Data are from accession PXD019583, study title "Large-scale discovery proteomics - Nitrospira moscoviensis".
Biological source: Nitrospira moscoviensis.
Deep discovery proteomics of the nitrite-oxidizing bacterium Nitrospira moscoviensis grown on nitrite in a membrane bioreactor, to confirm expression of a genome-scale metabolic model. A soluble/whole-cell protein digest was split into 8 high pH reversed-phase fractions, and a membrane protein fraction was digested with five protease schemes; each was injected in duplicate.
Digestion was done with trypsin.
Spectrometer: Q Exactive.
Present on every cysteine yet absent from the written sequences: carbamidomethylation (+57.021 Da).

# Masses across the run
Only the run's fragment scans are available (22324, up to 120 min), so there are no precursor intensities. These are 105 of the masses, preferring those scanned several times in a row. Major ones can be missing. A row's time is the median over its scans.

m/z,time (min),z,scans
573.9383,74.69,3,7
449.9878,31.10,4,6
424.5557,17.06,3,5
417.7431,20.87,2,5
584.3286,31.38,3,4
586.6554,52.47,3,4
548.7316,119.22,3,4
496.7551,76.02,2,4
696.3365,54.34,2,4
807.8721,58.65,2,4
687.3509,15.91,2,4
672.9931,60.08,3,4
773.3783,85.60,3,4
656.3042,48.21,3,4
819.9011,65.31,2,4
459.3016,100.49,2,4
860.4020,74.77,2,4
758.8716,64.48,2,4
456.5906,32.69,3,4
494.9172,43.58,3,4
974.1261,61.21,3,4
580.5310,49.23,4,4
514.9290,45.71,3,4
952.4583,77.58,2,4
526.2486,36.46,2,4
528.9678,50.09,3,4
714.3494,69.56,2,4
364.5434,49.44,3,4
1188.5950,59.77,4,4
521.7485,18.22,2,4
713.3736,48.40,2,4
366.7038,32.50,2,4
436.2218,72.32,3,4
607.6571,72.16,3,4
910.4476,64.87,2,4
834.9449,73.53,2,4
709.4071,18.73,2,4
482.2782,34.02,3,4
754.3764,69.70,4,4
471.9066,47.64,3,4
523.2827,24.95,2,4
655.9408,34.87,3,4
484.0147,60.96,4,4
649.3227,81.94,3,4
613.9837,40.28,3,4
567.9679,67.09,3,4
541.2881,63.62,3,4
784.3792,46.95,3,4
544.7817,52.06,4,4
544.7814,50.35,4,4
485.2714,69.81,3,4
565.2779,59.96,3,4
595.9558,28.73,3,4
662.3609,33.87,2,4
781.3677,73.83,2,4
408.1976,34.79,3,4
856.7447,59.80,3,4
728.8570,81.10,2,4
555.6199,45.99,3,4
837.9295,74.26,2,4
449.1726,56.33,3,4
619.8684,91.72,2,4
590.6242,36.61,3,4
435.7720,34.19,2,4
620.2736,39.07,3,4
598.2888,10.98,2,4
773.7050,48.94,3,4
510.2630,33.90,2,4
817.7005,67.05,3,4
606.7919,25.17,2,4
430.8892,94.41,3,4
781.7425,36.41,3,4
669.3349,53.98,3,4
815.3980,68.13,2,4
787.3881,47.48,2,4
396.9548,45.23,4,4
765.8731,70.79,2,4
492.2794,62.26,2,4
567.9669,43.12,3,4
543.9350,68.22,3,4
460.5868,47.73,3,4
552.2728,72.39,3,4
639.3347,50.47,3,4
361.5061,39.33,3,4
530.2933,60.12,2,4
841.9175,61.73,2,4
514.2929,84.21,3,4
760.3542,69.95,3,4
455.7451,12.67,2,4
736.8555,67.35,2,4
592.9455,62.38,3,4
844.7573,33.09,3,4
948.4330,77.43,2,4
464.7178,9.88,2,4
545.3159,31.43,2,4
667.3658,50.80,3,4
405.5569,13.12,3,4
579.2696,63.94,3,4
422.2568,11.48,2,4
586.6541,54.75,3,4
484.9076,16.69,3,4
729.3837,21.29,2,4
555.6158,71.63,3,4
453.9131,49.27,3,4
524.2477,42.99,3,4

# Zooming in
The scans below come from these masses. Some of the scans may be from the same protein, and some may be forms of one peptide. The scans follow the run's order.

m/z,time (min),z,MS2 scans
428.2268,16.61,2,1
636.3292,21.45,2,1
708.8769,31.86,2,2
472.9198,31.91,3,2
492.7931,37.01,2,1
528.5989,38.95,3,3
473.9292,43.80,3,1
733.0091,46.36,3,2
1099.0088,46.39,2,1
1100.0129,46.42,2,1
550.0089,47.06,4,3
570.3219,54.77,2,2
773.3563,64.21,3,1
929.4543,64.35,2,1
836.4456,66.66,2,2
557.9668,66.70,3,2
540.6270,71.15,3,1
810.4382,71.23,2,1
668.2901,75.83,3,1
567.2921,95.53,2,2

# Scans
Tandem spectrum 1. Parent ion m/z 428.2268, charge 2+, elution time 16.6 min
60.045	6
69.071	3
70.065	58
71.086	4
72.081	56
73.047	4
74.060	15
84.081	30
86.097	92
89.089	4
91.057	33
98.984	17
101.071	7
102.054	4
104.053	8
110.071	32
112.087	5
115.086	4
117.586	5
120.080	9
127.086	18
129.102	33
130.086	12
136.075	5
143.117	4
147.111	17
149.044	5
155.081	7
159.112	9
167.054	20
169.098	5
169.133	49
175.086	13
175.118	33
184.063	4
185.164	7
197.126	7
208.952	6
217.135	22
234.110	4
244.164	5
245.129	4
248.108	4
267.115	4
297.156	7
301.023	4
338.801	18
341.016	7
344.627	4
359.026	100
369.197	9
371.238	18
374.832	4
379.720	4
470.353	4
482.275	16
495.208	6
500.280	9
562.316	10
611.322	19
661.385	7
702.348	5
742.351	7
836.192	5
Assigned peaks:
86.097	Imm-L/I
102.054	Imm-E
104.053	Imm-M
110.071	Imm-H
112.087	Imm-R-NH3
175.118	y(1)
217.135	a(2)
245.129	b(2)
297.156	y(5)-H2O^2
369.197	y(3)
482.275	y(4)
611.322	y(5)
Leading candidate: LMEIGHR
Posterior probability: 90%
Source protein: tRNA uridine 5-carboxymethylaminomethyl modification enzyme MnmG (gidA, A0A0K2G6X5)

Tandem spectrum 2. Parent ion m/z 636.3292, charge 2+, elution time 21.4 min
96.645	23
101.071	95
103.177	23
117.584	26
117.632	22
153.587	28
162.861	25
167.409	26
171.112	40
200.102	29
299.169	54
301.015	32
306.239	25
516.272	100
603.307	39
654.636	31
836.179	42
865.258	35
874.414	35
Assigned peaks:
101.071	Imm-Q
171.112	b(2)
299.169	b(3)
516.272	y(5)
603.307	y(6)
874.414	y(9)
Leading candidate: VAQVGDVSPGQSK
Posterior probability: 90%
Source protein: Putative 2Fe-2S ferredoxin (NITMOv2_4488, A0A0K2GJR2)

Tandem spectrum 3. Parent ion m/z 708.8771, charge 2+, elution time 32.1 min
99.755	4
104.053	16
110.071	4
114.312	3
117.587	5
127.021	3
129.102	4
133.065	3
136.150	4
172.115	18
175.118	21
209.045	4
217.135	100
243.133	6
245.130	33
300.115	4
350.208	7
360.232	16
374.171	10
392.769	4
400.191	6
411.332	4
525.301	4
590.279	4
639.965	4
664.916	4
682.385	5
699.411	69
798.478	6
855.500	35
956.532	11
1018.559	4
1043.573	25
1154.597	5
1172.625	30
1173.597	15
Assigned peaks:
104.053	Imm-M
175.118	y(1)
217.135	a(2)
243.133	IE internal
245.130	b(2)
350.208	y(6)^2
360.232	y(3)
374.171	b(3)
525.301	PIEGK internal
682.385	y(6)-NH3
699.411	y(6)
798.478	y(7)
855.500	y(8)
1043.573	y(10)
1154.597	y(11)-H2O
1172.625	y(11)
Leading candidate: MIESTGVPIEGKR
Posterior probability: 99%
Source protein: Bifunctional protein FolD (folD, A0A0K2G8C4)

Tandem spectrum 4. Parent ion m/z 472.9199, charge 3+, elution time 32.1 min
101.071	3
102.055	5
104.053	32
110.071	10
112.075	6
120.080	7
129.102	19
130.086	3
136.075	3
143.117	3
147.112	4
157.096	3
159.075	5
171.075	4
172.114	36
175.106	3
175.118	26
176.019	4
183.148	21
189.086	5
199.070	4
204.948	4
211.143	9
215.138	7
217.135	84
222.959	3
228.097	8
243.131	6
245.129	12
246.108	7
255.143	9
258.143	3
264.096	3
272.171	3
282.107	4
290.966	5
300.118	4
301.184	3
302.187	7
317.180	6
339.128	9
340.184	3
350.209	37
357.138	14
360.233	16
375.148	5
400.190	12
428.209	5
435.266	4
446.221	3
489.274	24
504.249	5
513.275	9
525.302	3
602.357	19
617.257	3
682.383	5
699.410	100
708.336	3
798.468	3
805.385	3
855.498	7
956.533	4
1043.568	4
Same neutral mass as scan 3, in a different charge state and at about the same time. Recurring here: that scan's b(2), y(1), y(3), y(6), y(6)^2, y(7), y(8) and y(10).
Assigned peaks:
102.055	Imm-E
104.053	Imm-M
129.102	GV-CO internal
157.096	GV internal
159.075	TG internal
171.075	ST-H2O internal
175.118	y(1)
183.148	PI-CO internal
189.086	ST internal
211.143	PI internal
215.138	IE-CO internal
217.135	a(2)
228.097	STG-H2O internal
243.131	IE internal
245.129	b(2)
246.108	STG internal
258.143	TGV internal
340.184	PIE internal
350.209	y(6)^2
360.233	y(3)
375.148	ESTG internal
489.274	y(4)
525.302	PIEGK internal
602.357	y(5)
682.383	y(6)-NH3
699.410	y(6)
798.468	y(7)
855.498	y(8)
1043.568	y(10)
Leading candidate: MIESTGVPIEGKR
Posterior probability: 99%
Source protein: Bifunctional protein FolD (folD, A0A0K2G8C4)

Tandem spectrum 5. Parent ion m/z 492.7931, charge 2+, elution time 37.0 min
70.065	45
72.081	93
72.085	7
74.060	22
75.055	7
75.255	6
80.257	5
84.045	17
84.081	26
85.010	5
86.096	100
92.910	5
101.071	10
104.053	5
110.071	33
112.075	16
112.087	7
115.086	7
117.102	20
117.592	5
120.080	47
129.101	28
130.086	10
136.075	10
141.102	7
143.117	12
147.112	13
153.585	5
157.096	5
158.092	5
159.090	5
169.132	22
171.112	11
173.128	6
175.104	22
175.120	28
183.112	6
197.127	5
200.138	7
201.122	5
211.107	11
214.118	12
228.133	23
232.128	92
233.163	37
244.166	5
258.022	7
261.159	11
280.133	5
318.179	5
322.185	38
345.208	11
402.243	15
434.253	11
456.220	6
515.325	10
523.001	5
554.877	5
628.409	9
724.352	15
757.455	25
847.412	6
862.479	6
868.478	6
Assigned peaks:
72.081	Imm-V
84.045	Imm-E-H2O
86.096	Imm-L/I
101.071	Imm-Q
112.087	Imm-R-NH3
158.092	y(1)-NH3
175.120	y(1)
200.138	a(2)
211.107	b(2)-NH3
228.133	b(2)
402.243	y(4)
434.253	y(8)-H2O^2
515.325	y(5)
628.409	y(6)
757.455	y(7)
868.478	y(8)-NH3
Leading candidate: VQELIAGVR
Posterior probability: 99%
Source protein: Cation efflux system protein CzcA (czcA, A0A0K2GED4)

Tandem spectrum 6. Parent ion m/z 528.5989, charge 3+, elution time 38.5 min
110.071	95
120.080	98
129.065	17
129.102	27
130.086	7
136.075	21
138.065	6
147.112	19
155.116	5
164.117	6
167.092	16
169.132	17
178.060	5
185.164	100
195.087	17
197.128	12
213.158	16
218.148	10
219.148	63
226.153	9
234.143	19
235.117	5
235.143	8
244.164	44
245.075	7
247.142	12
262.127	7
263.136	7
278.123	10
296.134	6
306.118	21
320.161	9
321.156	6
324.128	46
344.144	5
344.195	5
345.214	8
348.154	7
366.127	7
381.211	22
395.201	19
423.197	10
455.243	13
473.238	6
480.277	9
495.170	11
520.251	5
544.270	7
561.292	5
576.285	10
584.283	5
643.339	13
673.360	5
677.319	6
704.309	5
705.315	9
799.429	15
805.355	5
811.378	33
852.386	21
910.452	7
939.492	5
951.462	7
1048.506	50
Assigned peaks:
110.071	Imm-H
120.080	Imm-F
129.102	y(1)-H2O
130.086	y(1)-NH3
147.112	y(1)
167.092	GH-CO internal
169.132	PV-CO internal
185.164	a(2)
195.087	GH internal
197.128	PV internal
213.158	b(2)
219.148	VF-CO internal
226.153	y(2)-H2O
235.117	HP internal
244.164	y(2)
247.142	VF internal
306.118	EGH-H2O internal
324.128	EGH internal
344.195	PVF internal
345.214	y(3)
348.154	FEA internal
381.211	b(4)-H2O
423.197	VEGH internal
473.238	PVFE internal
544.270	PVFEA internal
584.283	y(10)-H2O^2
677.319	y(12)-H2O^2
705.315	y(6)
852.386	y(7)
951.462	y(8)
1048.506	y(9)
Leading candidate: LVEGHPVFEACTPK
Posterior probability: 99%
Source protein: Bifunctional protein FolD (folD, A0A0K2G8C4)

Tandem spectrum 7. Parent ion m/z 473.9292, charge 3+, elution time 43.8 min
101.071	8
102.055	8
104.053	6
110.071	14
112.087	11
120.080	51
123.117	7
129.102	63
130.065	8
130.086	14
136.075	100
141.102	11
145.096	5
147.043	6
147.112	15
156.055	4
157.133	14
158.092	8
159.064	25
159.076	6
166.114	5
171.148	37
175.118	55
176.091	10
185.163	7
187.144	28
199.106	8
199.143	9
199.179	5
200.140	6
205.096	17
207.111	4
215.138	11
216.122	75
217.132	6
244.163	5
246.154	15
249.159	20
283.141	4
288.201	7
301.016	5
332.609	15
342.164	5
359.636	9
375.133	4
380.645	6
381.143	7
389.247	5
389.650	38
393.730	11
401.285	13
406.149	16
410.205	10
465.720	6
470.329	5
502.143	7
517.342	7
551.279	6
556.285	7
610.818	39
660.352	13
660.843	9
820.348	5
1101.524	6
Assigned peaks:
112.087	Imm-R-NH3
136.075	Imm-Y
158.092	y(1)-NH3
171.148	a(2)
175.118	y(1)
199.143	b(2)
288.201	y(2)
393.730	y(6)^2
401.285	y(3)
610.818	y(10)^2
660.352	y(11)^2
Leading candidate: VVGVYDRNDLIR as its M+1 isotope
Posterior probability: 99%
Source protein: Putative cation efflux system protein SilA (silA, A0A0K2GBM3)

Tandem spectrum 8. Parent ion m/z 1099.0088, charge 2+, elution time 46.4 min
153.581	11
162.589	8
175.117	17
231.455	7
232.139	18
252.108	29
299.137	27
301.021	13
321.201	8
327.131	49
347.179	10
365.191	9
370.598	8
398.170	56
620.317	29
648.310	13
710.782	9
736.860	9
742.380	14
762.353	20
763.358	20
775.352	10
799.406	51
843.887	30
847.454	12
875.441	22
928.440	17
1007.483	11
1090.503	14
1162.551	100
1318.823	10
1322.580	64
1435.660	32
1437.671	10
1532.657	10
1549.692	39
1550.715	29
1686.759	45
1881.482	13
Assigned peaks:
175.117	y(1)
232.139	y(2)
252.108	HN internal
299.137	a(2)
327.131	b(2)
365.191	IHN internal
398.170	b(3)
620.317	a(5)
648.310	b(5)
742.380	y(7)
762.353	b(6)
775.352	y(14)^2
799.406	y(8)
843.887	y(15)^2
875.441	b(7)
928.440	y(9)
1090.503	p-NH3^2
1162.551	y(11)
1322.580	y(12)
1435.660	y(13)
1532.657	y(14)-NH3
1549.692	y(14)
1686.759	y(15)
Leading candidate: YYAIHNICPHEGGPLNEGR
Posterior probability: 99%
Source protein: Putative 2Fe-2S ferredoxin (NITMOv2_4488, A0A0K2GJR2)

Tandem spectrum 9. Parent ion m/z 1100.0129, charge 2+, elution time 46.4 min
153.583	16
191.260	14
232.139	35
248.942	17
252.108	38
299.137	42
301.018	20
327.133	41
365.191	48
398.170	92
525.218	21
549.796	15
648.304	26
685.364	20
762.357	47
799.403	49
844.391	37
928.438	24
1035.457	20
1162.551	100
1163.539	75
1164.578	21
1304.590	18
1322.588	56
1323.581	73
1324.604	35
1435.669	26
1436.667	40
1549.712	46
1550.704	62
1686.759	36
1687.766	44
Assigned peaks:
232.139	y(2)
252.108	HN internal
299.137	a(2)
327.133	b(2)
365.191	IHN internal
398.170	b(3)
525.218	HNIC internal
648.304	b(5)
685.364	y(6)
762.357	b(6)
799.403	y(8)
928.438	y(9)
1035.457	b(8)
1162.551	y(11)
1304.590	y(12)-H2O
1322.588	y(12)
1323.581	y(12)+i
1435.669	y(13)
1436.667	y(13)+i
1549.712	y(14)
1550.704	y(14)+i
1686.759	y(15)
1687.766	y(15)+i
Leading candidate: YYAIHNICPHEGGPLNEGR as its M+2 isotope
Posterior probability: 99%
Source protein: Putative 2Fe-2S ferredoxin (NITMOv2_4488, A0A0K2GJR2)

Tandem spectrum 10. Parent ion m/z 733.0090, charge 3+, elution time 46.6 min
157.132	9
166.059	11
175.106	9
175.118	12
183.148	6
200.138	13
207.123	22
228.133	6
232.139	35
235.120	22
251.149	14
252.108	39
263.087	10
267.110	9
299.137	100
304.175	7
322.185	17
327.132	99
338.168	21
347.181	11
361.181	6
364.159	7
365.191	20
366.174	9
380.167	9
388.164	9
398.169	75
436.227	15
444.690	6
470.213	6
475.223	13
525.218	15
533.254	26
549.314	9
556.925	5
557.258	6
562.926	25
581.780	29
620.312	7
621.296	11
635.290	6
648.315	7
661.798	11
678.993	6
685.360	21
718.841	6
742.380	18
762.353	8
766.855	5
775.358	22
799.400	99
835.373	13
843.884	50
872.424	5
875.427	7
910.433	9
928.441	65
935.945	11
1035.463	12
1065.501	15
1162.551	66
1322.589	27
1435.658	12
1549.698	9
The same neutral mass as scan 8, in a different charge state and at about the same time. Shared peaks include that scan's y(8), y(9), y(11), y(12), y(13), y(14), y(14)^2 and y(15)^2.
Assigned peaks:
175.118	y(1)
200.138	NI-CO internal
207.123	PH-CO internal
228.133	NI internal
232.139	y(2)
235.120	PH internal
251.149	IH internal
252.108	HN internal
267.110	HE internal
299.137	a(2)
322.185	AIH internal
327.132	b(2)
361.181	y(3)
364.159	PHE internal
365.191	IHN internal
388.164	NIC internal
398.169	b(3)
436.227	AIHN internal
475.223	y(4)
525.218	HNIC internal
533.254	y(10)^2
581.780	y(11)^2
620.312	a(5)
635.290	b(10)^2
648.315	b(5)
661.798	y(12)^2
685.360	y(6)
742.380	y(7)
762.353	b(6)
775.358	y(14)^2
799.400	y(8)
835.373	y(15)-NH3^2
843.884	y(15)^2
910.433	y(9)-H2O
928.441	y(9)
935.945	y(17)^2
1035.463	b(8)
1065.501	y(10)
1162.551	y(11)
1322.589	y(12)
1435.658	y(13)
1549.698	y(14)
Leading candidate: YYAIHNICPHEGGPLNEGR
Posterior probability: 99%
Source protein: Putative 2Fe-2S ferredoxin (NITMOv2_4488, A0A0K2GJR2)

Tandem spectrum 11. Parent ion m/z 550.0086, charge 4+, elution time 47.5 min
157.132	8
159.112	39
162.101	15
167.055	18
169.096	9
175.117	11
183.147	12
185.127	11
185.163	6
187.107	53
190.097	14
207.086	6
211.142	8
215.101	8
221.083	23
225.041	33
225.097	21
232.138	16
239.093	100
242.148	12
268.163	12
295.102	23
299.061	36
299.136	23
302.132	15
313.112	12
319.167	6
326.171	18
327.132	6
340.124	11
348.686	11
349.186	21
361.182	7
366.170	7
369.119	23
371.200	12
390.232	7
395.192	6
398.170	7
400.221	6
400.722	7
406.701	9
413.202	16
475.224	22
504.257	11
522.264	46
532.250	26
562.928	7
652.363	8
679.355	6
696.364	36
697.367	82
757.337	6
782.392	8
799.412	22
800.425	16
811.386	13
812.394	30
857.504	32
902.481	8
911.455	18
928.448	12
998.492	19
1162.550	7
The same neutral mass as scan 10, in a different charge state. Shared peaks include scan 10's b(3), y(1), y(2), y(3), y(4), y(8), y(9) and y(11).
Assigned peaks:
175.117	y(1)
232.138	y(2)
299.136	a(2)
327.132	b(2)
361.182	y(3)
398.170	b(3)
475.224	y(4)
562.928	y(15)^3
782.392	y(8)-NH3
799.412	y(8)
928.448	y(9)
1162.550	y(11)
Leading candidate: YYAIHNICPHEGGPLNEGR
Posterior probability: 90%
Source protein: Putative 2Fe-2S ferredoxin (NITMOv2_4488, A0A0K2GJR2)

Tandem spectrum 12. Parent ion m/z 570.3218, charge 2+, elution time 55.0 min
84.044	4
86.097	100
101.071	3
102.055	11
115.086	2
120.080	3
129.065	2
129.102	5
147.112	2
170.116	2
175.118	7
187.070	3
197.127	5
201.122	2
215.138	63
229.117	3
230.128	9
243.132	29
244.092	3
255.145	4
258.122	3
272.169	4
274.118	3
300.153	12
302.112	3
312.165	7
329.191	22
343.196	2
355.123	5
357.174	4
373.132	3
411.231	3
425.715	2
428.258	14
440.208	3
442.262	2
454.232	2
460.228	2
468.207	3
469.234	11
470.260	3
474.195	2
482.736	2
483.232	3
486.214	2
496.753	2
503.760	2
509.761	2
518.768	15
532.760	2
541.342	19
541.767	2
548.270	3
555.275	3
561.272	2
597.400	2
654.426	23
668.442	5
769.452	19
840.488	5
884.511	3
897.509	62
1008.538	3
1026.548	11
Assigned peaks:
84.044	Imm-E-H2O
86.097	Imm-L/I
101.071	GA-CO internal
102.055	Imm-E
129.065	GA internal
175.118	y(1)
187.070	EG internal
201.122	DI-CO internal
215.138	a(2)
229.117	DI internal
243.132	b(2)
244.092	GAD internal
255.145	y(2)-NH3
272.169	y(2)
300.153	b(3)
312.165	y(3)-NH3
329.191	y(3)
357.174	GADI internal
373.132	EGAD internal
411.231	y(4)-NH3
428.258	y(4)
468.207	b(5)-H2O
486.214	b(5)
541.342	y(5)
654.426	y(6)
769.452	y(7)
840.488	y(8)
897.509	y(9)
1008.538	y(10)-H2O
1026.548	y(10)
Leading candidate: LEGADILVGPR
Posterior probability: 99%
Source protein: Putative 2Fe-2S ferredoxin (NITMOv2_4488, A0A0K2GJR2)

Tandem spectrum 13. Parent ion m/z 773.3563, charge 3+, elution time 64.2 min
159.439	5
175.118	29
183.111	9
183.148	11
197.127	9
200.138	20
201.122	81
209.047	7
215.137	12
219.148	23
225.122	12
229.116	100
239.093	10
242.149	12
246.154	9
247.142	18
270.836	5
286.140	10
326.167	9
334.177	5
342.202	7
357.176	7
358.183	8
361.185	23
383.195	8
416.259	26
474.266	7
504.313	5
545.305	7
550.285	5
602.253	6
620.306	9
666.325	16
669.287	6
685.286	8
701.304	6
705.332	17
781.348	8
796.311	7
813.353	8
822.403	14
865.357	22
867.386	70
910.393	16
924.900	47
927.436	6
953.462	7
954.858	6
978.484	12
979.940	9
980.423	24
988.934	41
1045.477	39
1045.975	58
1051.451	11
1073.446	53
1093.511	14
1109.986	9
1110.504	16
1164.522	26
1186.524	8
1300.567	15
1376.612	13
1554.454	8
Assigned peaks:
175.118	y(1)
201.122	a(2)
229.116	b(2)
246.154	y(2)
326.167	PDL internal
342.202	b(3)
357.176	LQD internal
358.183	SNR internal
416.259	y(4)
545.305	y(5)
705.332	y(6)
865.357	y(7)
867.386	y(14)^2
924.900	y(15)^2
979.940	y(16)-H2O^2
980.423	b(16)^2
988.934	y(16)^2
1045.477	y(17)^2
1045.975	y(17)^2+i
1051.451	y(8)
1109.986	y(18)^2
1164.522	y(9)
1376.612	y(11)
Leading candidate: VELQDSNRPDLWCCEGIAR
Posterior probability: 99%
Source protein: phenylalanine--tRNA ligase (pheT, A0A0K2G731)
Probable second peptide in the scan: LAGPLDGVTTAECLK/2 at m/z 772.90, with b(3) 242.149, y(5) 620.306, y(7) 822.403, y(9) 978.484, y(10) 1093.511

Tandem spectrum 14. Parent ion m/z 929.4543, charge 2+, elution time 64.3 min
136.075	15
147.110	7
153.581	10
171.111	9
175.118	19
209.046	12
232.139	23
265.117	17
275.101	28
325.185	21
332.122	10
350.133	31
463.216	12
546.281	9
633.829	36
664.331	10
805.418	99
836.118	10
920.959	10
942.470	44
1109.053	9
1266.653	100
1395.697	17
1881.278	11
Assigned peaks:
136.075	Imm-Y
171.111	GL internal
175.118	y(1)
232.139	y(2)
265.117	a(2)
275.101	b(2)-H2O
325.185	PVQ internal
332.122	b(3)-H2O
350.133	b(3)
463.216	b(4)
633.829	y(11)^2
805.418	y(7)
942.470	y(8)
1266.653	y(11)
1395.697	y(12)
Leading candidate: EYGLEPVQHPSFLEGR
Posterior probability: 90%
Source protein: phenylalanine--tRNA ligase (pheT, A0A0K2G731)

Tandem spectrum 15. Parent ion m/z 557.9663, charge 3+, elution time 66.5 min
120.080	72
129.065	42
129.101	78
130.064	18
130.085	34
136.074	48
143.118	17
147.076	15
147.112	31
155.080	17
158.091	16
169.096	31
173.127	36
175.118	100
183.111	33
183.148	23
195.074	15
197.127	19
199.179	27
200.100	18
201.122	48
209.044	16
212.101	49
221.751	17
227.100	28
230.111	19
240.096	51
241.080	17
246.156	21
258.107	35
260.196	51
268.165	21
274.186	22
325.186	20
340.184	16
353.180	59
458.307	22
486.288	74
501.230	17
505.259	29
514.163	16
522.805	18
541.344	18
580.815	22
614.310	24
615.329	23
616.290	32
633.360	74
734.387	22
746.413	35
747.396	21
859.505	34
Assigned peaks:
129.101	y(1)-H2O
130.085	y(1)-NH3
147.112	y(1)
173.127	a(2)
183.111	b(2)-H2O
201.122	b(2)
501.230	b(5)
505.259	y(4)
614.310	b(6)
616.290	y(5)-NH3
746.413	y(6)
Leading candidate: VTDQGLAQLIQTQEK
Posterior probability: 99%
Source protein: phenylalanine--tRNA ligase (pheT, A0A0K2G731)

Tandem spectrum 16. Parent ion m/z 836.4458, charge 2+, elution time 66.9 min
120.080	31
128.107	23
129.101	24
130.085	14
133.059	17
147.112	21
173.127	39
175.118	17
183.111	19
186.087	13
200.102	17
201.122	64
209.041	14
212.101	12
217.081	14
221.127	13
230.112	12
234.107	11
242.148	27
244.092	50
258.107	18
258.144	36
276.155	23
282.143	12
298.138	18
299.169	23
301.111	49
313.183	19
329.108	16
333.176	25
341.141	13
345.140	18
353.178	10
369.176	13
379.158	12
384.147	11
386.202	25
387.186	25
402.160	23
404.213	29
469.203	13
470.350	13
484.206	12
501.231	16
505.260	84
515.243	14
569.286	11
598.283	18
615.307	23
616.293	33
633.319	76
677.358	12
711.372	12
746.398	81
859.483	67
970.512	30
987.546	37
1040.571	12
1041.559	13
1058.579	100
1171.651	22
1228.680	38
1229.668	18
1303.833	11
The same neutral mass as scan 15, in a different charge state and at about the same time. Recurring here: that scan's b(2), b(5), y(1), y(4) and y(6).
Assigned peaks:
129.101	y(1)-H2O
130.085	y(1)-NH3
147.112	y(1)
173.127	a(2)
183.111	b(2)-H2O
186.087	QG internal
200.102	AQ internal
201.122	b(2)
212.101	QT-H2O internal
217.081	TD internal
230.112	QT internal
242.148	QL internal
244.092	DQ internal
258.107	QE internal
258.144	y(2)-H2O
276.155	y(2)
298.138	b(3)-H2O
299.169	QGL internal
301.111	DQG internal
345.140	TDQ internal
386.202	y(3)-H2O
387.186	y(3)-NH3
402.160	TDQG internal
404.213	y(3)
484.206	b(5)-NH3
501.231	b(5)
505.260	y(4)
615.307	y(5)-H2O
616.293	y(5)-NH3
633.319	y(5)
746.398	y(6)
859.483	y(7)
970.512	y(8)-NH3
987.546	y(8)
1040.571	y(9)-H2O
1041.559	y(9)-NH3
1058.579	y(9)
1171.651	y(10)
1228.680	y(11)
Leading candidate: VTDQGLAQLIQTQEK
Posterior probability: 99%
Source protein: phenylalanine--tRNA ligase (pheT, A0A0K2G731)

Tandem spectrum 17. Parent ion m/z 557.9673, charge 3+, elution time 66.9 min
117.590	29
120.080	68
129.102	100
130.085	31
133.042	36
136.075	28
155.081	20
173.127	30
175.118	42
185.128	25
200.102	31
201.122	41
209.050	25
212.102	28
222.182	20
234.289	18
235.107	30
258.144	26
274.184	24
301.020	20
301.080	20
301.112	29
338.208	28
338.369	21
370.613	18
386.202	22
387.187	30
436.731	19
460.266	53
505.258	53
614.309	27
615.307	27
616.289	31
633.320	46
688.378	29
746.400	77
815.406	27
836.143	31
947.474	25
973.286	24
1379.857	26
Same precursor as scan 15 and at about the same time. Shared peaks include scan 15's b(2), b(6), y(4) and y(6).
Assigned peaks:
129.102	y(1)-H2O
130.085	y(1)-NH3
173.127	a(2)
201.122	b(2)
258.144	y(2)-H2O
301.112	DQG internal
386.202	y(3)-H2O
387.187	y(3)-NH3
505.258	y(4)
614.309	b(6)
615.307	y(5)-H2O
616.289	y(5)-NH3
633.320	y(5)
746.400	y(6)
Leading candidate: VTDQGLAQLIQTQEK
Posterior probability: 90%
Source protein: phenylalanine--tRNA ligase (pheT, A0A0K2G731)

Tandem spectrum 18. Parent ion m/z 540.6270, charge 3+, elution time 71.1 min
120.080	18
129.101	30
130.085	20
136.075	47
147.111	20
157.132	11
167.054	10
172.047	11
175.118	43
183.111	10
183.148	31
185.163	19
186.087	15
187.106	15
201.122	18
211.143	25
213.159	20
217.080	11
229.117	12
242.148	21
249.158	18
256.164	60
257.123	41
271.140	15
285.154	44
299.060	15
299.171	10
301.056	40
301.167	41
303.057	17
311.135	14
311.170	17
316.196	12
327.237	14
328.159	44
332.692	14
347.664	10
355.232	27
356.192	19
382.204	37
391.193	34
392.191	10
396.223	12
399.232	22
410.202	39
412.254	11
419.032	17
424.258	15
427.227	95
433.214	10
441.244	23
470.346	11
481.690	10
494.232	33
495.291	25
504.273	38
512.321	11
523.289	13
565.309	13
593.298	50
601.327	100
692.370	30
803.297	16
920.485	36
Assigned peaks:
175.118	y(1)
201.122	a(2)
229.117	b(2)
301.167	y(5)^2
391.193	y(3)
494.232	b(4)
504.273	y(4)
565.309	a(5)
593.298	b(5)
601.327	y(5)
692.370	b(6)
920.485	b(8)
Leading candidate: DLQHVVLDVPLSER
Posterior probability: 99%
Source protein: Putative periplasmic serine endoprotease DegP-like (NITMOv2_2058, A0A0K2GC01)

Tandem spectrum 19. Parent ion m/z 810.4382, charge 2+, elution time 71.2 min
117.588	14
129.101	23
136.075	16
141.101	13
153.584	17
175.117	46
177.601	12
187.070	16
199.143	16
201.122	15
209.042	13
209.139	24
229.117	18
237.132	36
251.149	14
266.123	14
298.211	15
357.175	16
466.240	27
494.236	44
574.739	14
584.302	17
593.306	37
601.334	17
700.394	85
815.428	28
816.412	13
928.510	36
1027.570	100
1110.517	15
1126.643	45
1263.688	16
The same neutral mass as scan 18, in a different charge state and at about the same time. Shared peaks include scan 18's b(2), b(4), b(5), y(1) and y(5).
Assigned peaks:
175.117	y(1)
199.143	VV internal
201.122	a(2)
209.139	HV-CO internal
229.117	b(2)
237.132	HV internal
266.123	QH internal
357.175	b(3)
466.240	a(4)
494.236	b(4)
584.302	y(5)-NH3
593.306	b(5)
601.334	y(5)
700.394	y(6)
815.428	y(7)
928.510	y(8)
1027.570	y(9)
1126.643	y(10)
1263.688	y(11)
Leading candidate: DLQHVVLDVPLSER
Posterior probability: 99%
Source protein: Putative periplasmic serine endoprotease DegP-like (NITMOv2_2058, A0A0K2GC01)

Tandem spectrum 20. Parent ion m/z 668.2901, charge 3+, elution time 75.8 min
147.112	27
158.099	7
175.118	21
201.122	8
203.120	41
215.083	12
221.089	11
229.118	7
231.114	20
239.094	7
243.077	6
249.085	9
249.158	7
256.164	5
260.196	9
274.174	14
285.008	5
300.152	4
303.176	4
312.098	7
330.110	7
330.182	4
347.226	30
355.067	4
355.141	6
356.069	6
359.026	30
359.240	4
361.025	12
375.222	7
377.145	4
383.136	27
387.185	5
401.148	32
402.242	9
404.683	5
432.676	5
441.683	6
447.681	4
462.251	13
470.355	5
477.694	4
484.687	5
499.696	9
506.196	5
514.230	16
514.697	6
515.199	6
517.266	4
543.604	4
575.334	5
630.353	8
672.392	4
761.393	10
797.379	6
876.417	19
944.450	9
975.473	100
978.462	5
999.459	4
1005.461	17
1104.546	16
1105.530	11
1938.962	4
Assigned peaks: -
Leading candidate: not identified
Seems to contain ions of: MVVEDMLDVAGR/2 at m/z 667.82, with y(1) 175.118, b(2) 231.114, y(3) 303.176, b(3) 330.182, y(6) 630.353, y(7) 761.393, y(9) 1005.461

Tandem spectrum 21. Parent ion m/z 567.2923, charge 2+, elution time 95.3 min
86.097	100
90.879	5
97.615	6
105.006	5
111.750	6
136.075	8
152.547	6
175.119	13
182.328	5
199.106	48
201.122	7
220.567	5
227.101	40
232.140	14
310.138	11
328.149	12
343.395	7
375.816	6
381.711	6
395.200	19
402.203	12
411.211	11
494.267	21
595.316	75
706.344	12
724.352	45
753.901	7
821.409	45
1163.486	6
Assigned peaks: -
Leading candidate: no peptide assigned

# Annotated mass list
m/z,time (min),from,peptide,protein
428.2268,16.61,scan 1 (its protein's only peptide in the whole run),LMEIGHR,gidA (rests on one peptide)
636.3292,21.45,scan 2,VAQVGDVSPGQSK,Putative 2Fe-2S ferredoxin (A0A0K2GJR2)
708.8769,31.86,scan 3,MIESTGVPIEGKR,folD
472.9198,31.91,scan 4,MIESTGVPIEGKR,folD
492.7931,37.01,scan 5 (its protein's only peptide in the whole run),VQELIAGVR,czcA (rests on one peptide)
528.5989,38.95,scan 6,LVEGHPVFEACTPK,folD
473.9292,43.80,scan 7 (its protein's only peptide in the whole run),VVGVYDRNDLIR as its M+1 isotope,silA (rests on one peptide)
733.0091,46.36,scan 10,YYAIHNICPHEGGPLNEGR,Putative 2Fe-2S ferredoxin (A0A0K2GJR2)
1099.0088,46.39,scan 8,YYAIHNICPHEGGPLNEGR,Putative 2Fe-2S ferredoxin (A0A0K2GJR2)
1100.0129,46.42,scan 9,YYAIHNICPHEGGPLNEGR as its M+2 isotope,Putative 2Fe-2S ferredoxin (A0A0K2GJR2)
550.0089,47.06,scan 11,YYAIHNICPHEGGPLNEGR,Putative 2Fe-2S ferredoxin (A0A0K2GJR2)
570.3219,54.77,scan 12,LEGADILVGPR,Putative 2Fe-2S ferredoxin (A0A0K2GJR2)
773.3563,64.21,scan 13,VELQDSNRPDLWCCEGIAR,pheT
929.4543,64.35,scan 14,EYGLEPVQHPSFLEGR,pheT
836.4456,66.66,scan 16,VTDQGLAQLIQTQEK,pheT
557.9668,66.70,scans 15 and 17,VTDQGLAQLIQTQEK,pheT
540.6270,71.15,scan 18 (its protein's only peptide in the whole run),DLQHVVLDVPLSER,Putative periplasmic serine endoprotease DegP-like (A0A0K2GC01) (rests on one peptide)
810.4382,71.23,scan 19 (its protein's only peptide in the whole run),DLQHVVLDVPLSER,Putative periplasmic serine endoprotease DegP-like (A0A0K2GC01) (rests on one peptide)
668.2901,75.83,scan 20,unlabelled,-
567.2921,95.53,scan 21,unlabelled,-

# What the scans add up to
- Scans 2, 8, 9, 10, 11 and 12: 3 peptides of Putative 2Fe-2S ferredoxin (NITMOv2_4488, A0A0K2GJR2). These scans cover residues 7-19, 37-55 and 92-102 of its 105 residues.
- Scans 3, 4 and 6: 2 peptides of Bifunctional protein FolD (folD, A0A0K2G8C4). These scans cover residues 131-144 and 149-161 of its 286 residues.
- Scans 13, 14, 15, 16 and 17: 3 peptides of phenylalanine--tRNA ligase (pheT, A0A0K2G731). These scans cover residues 51-69, 118-132 and 510-525 of its 571 residues.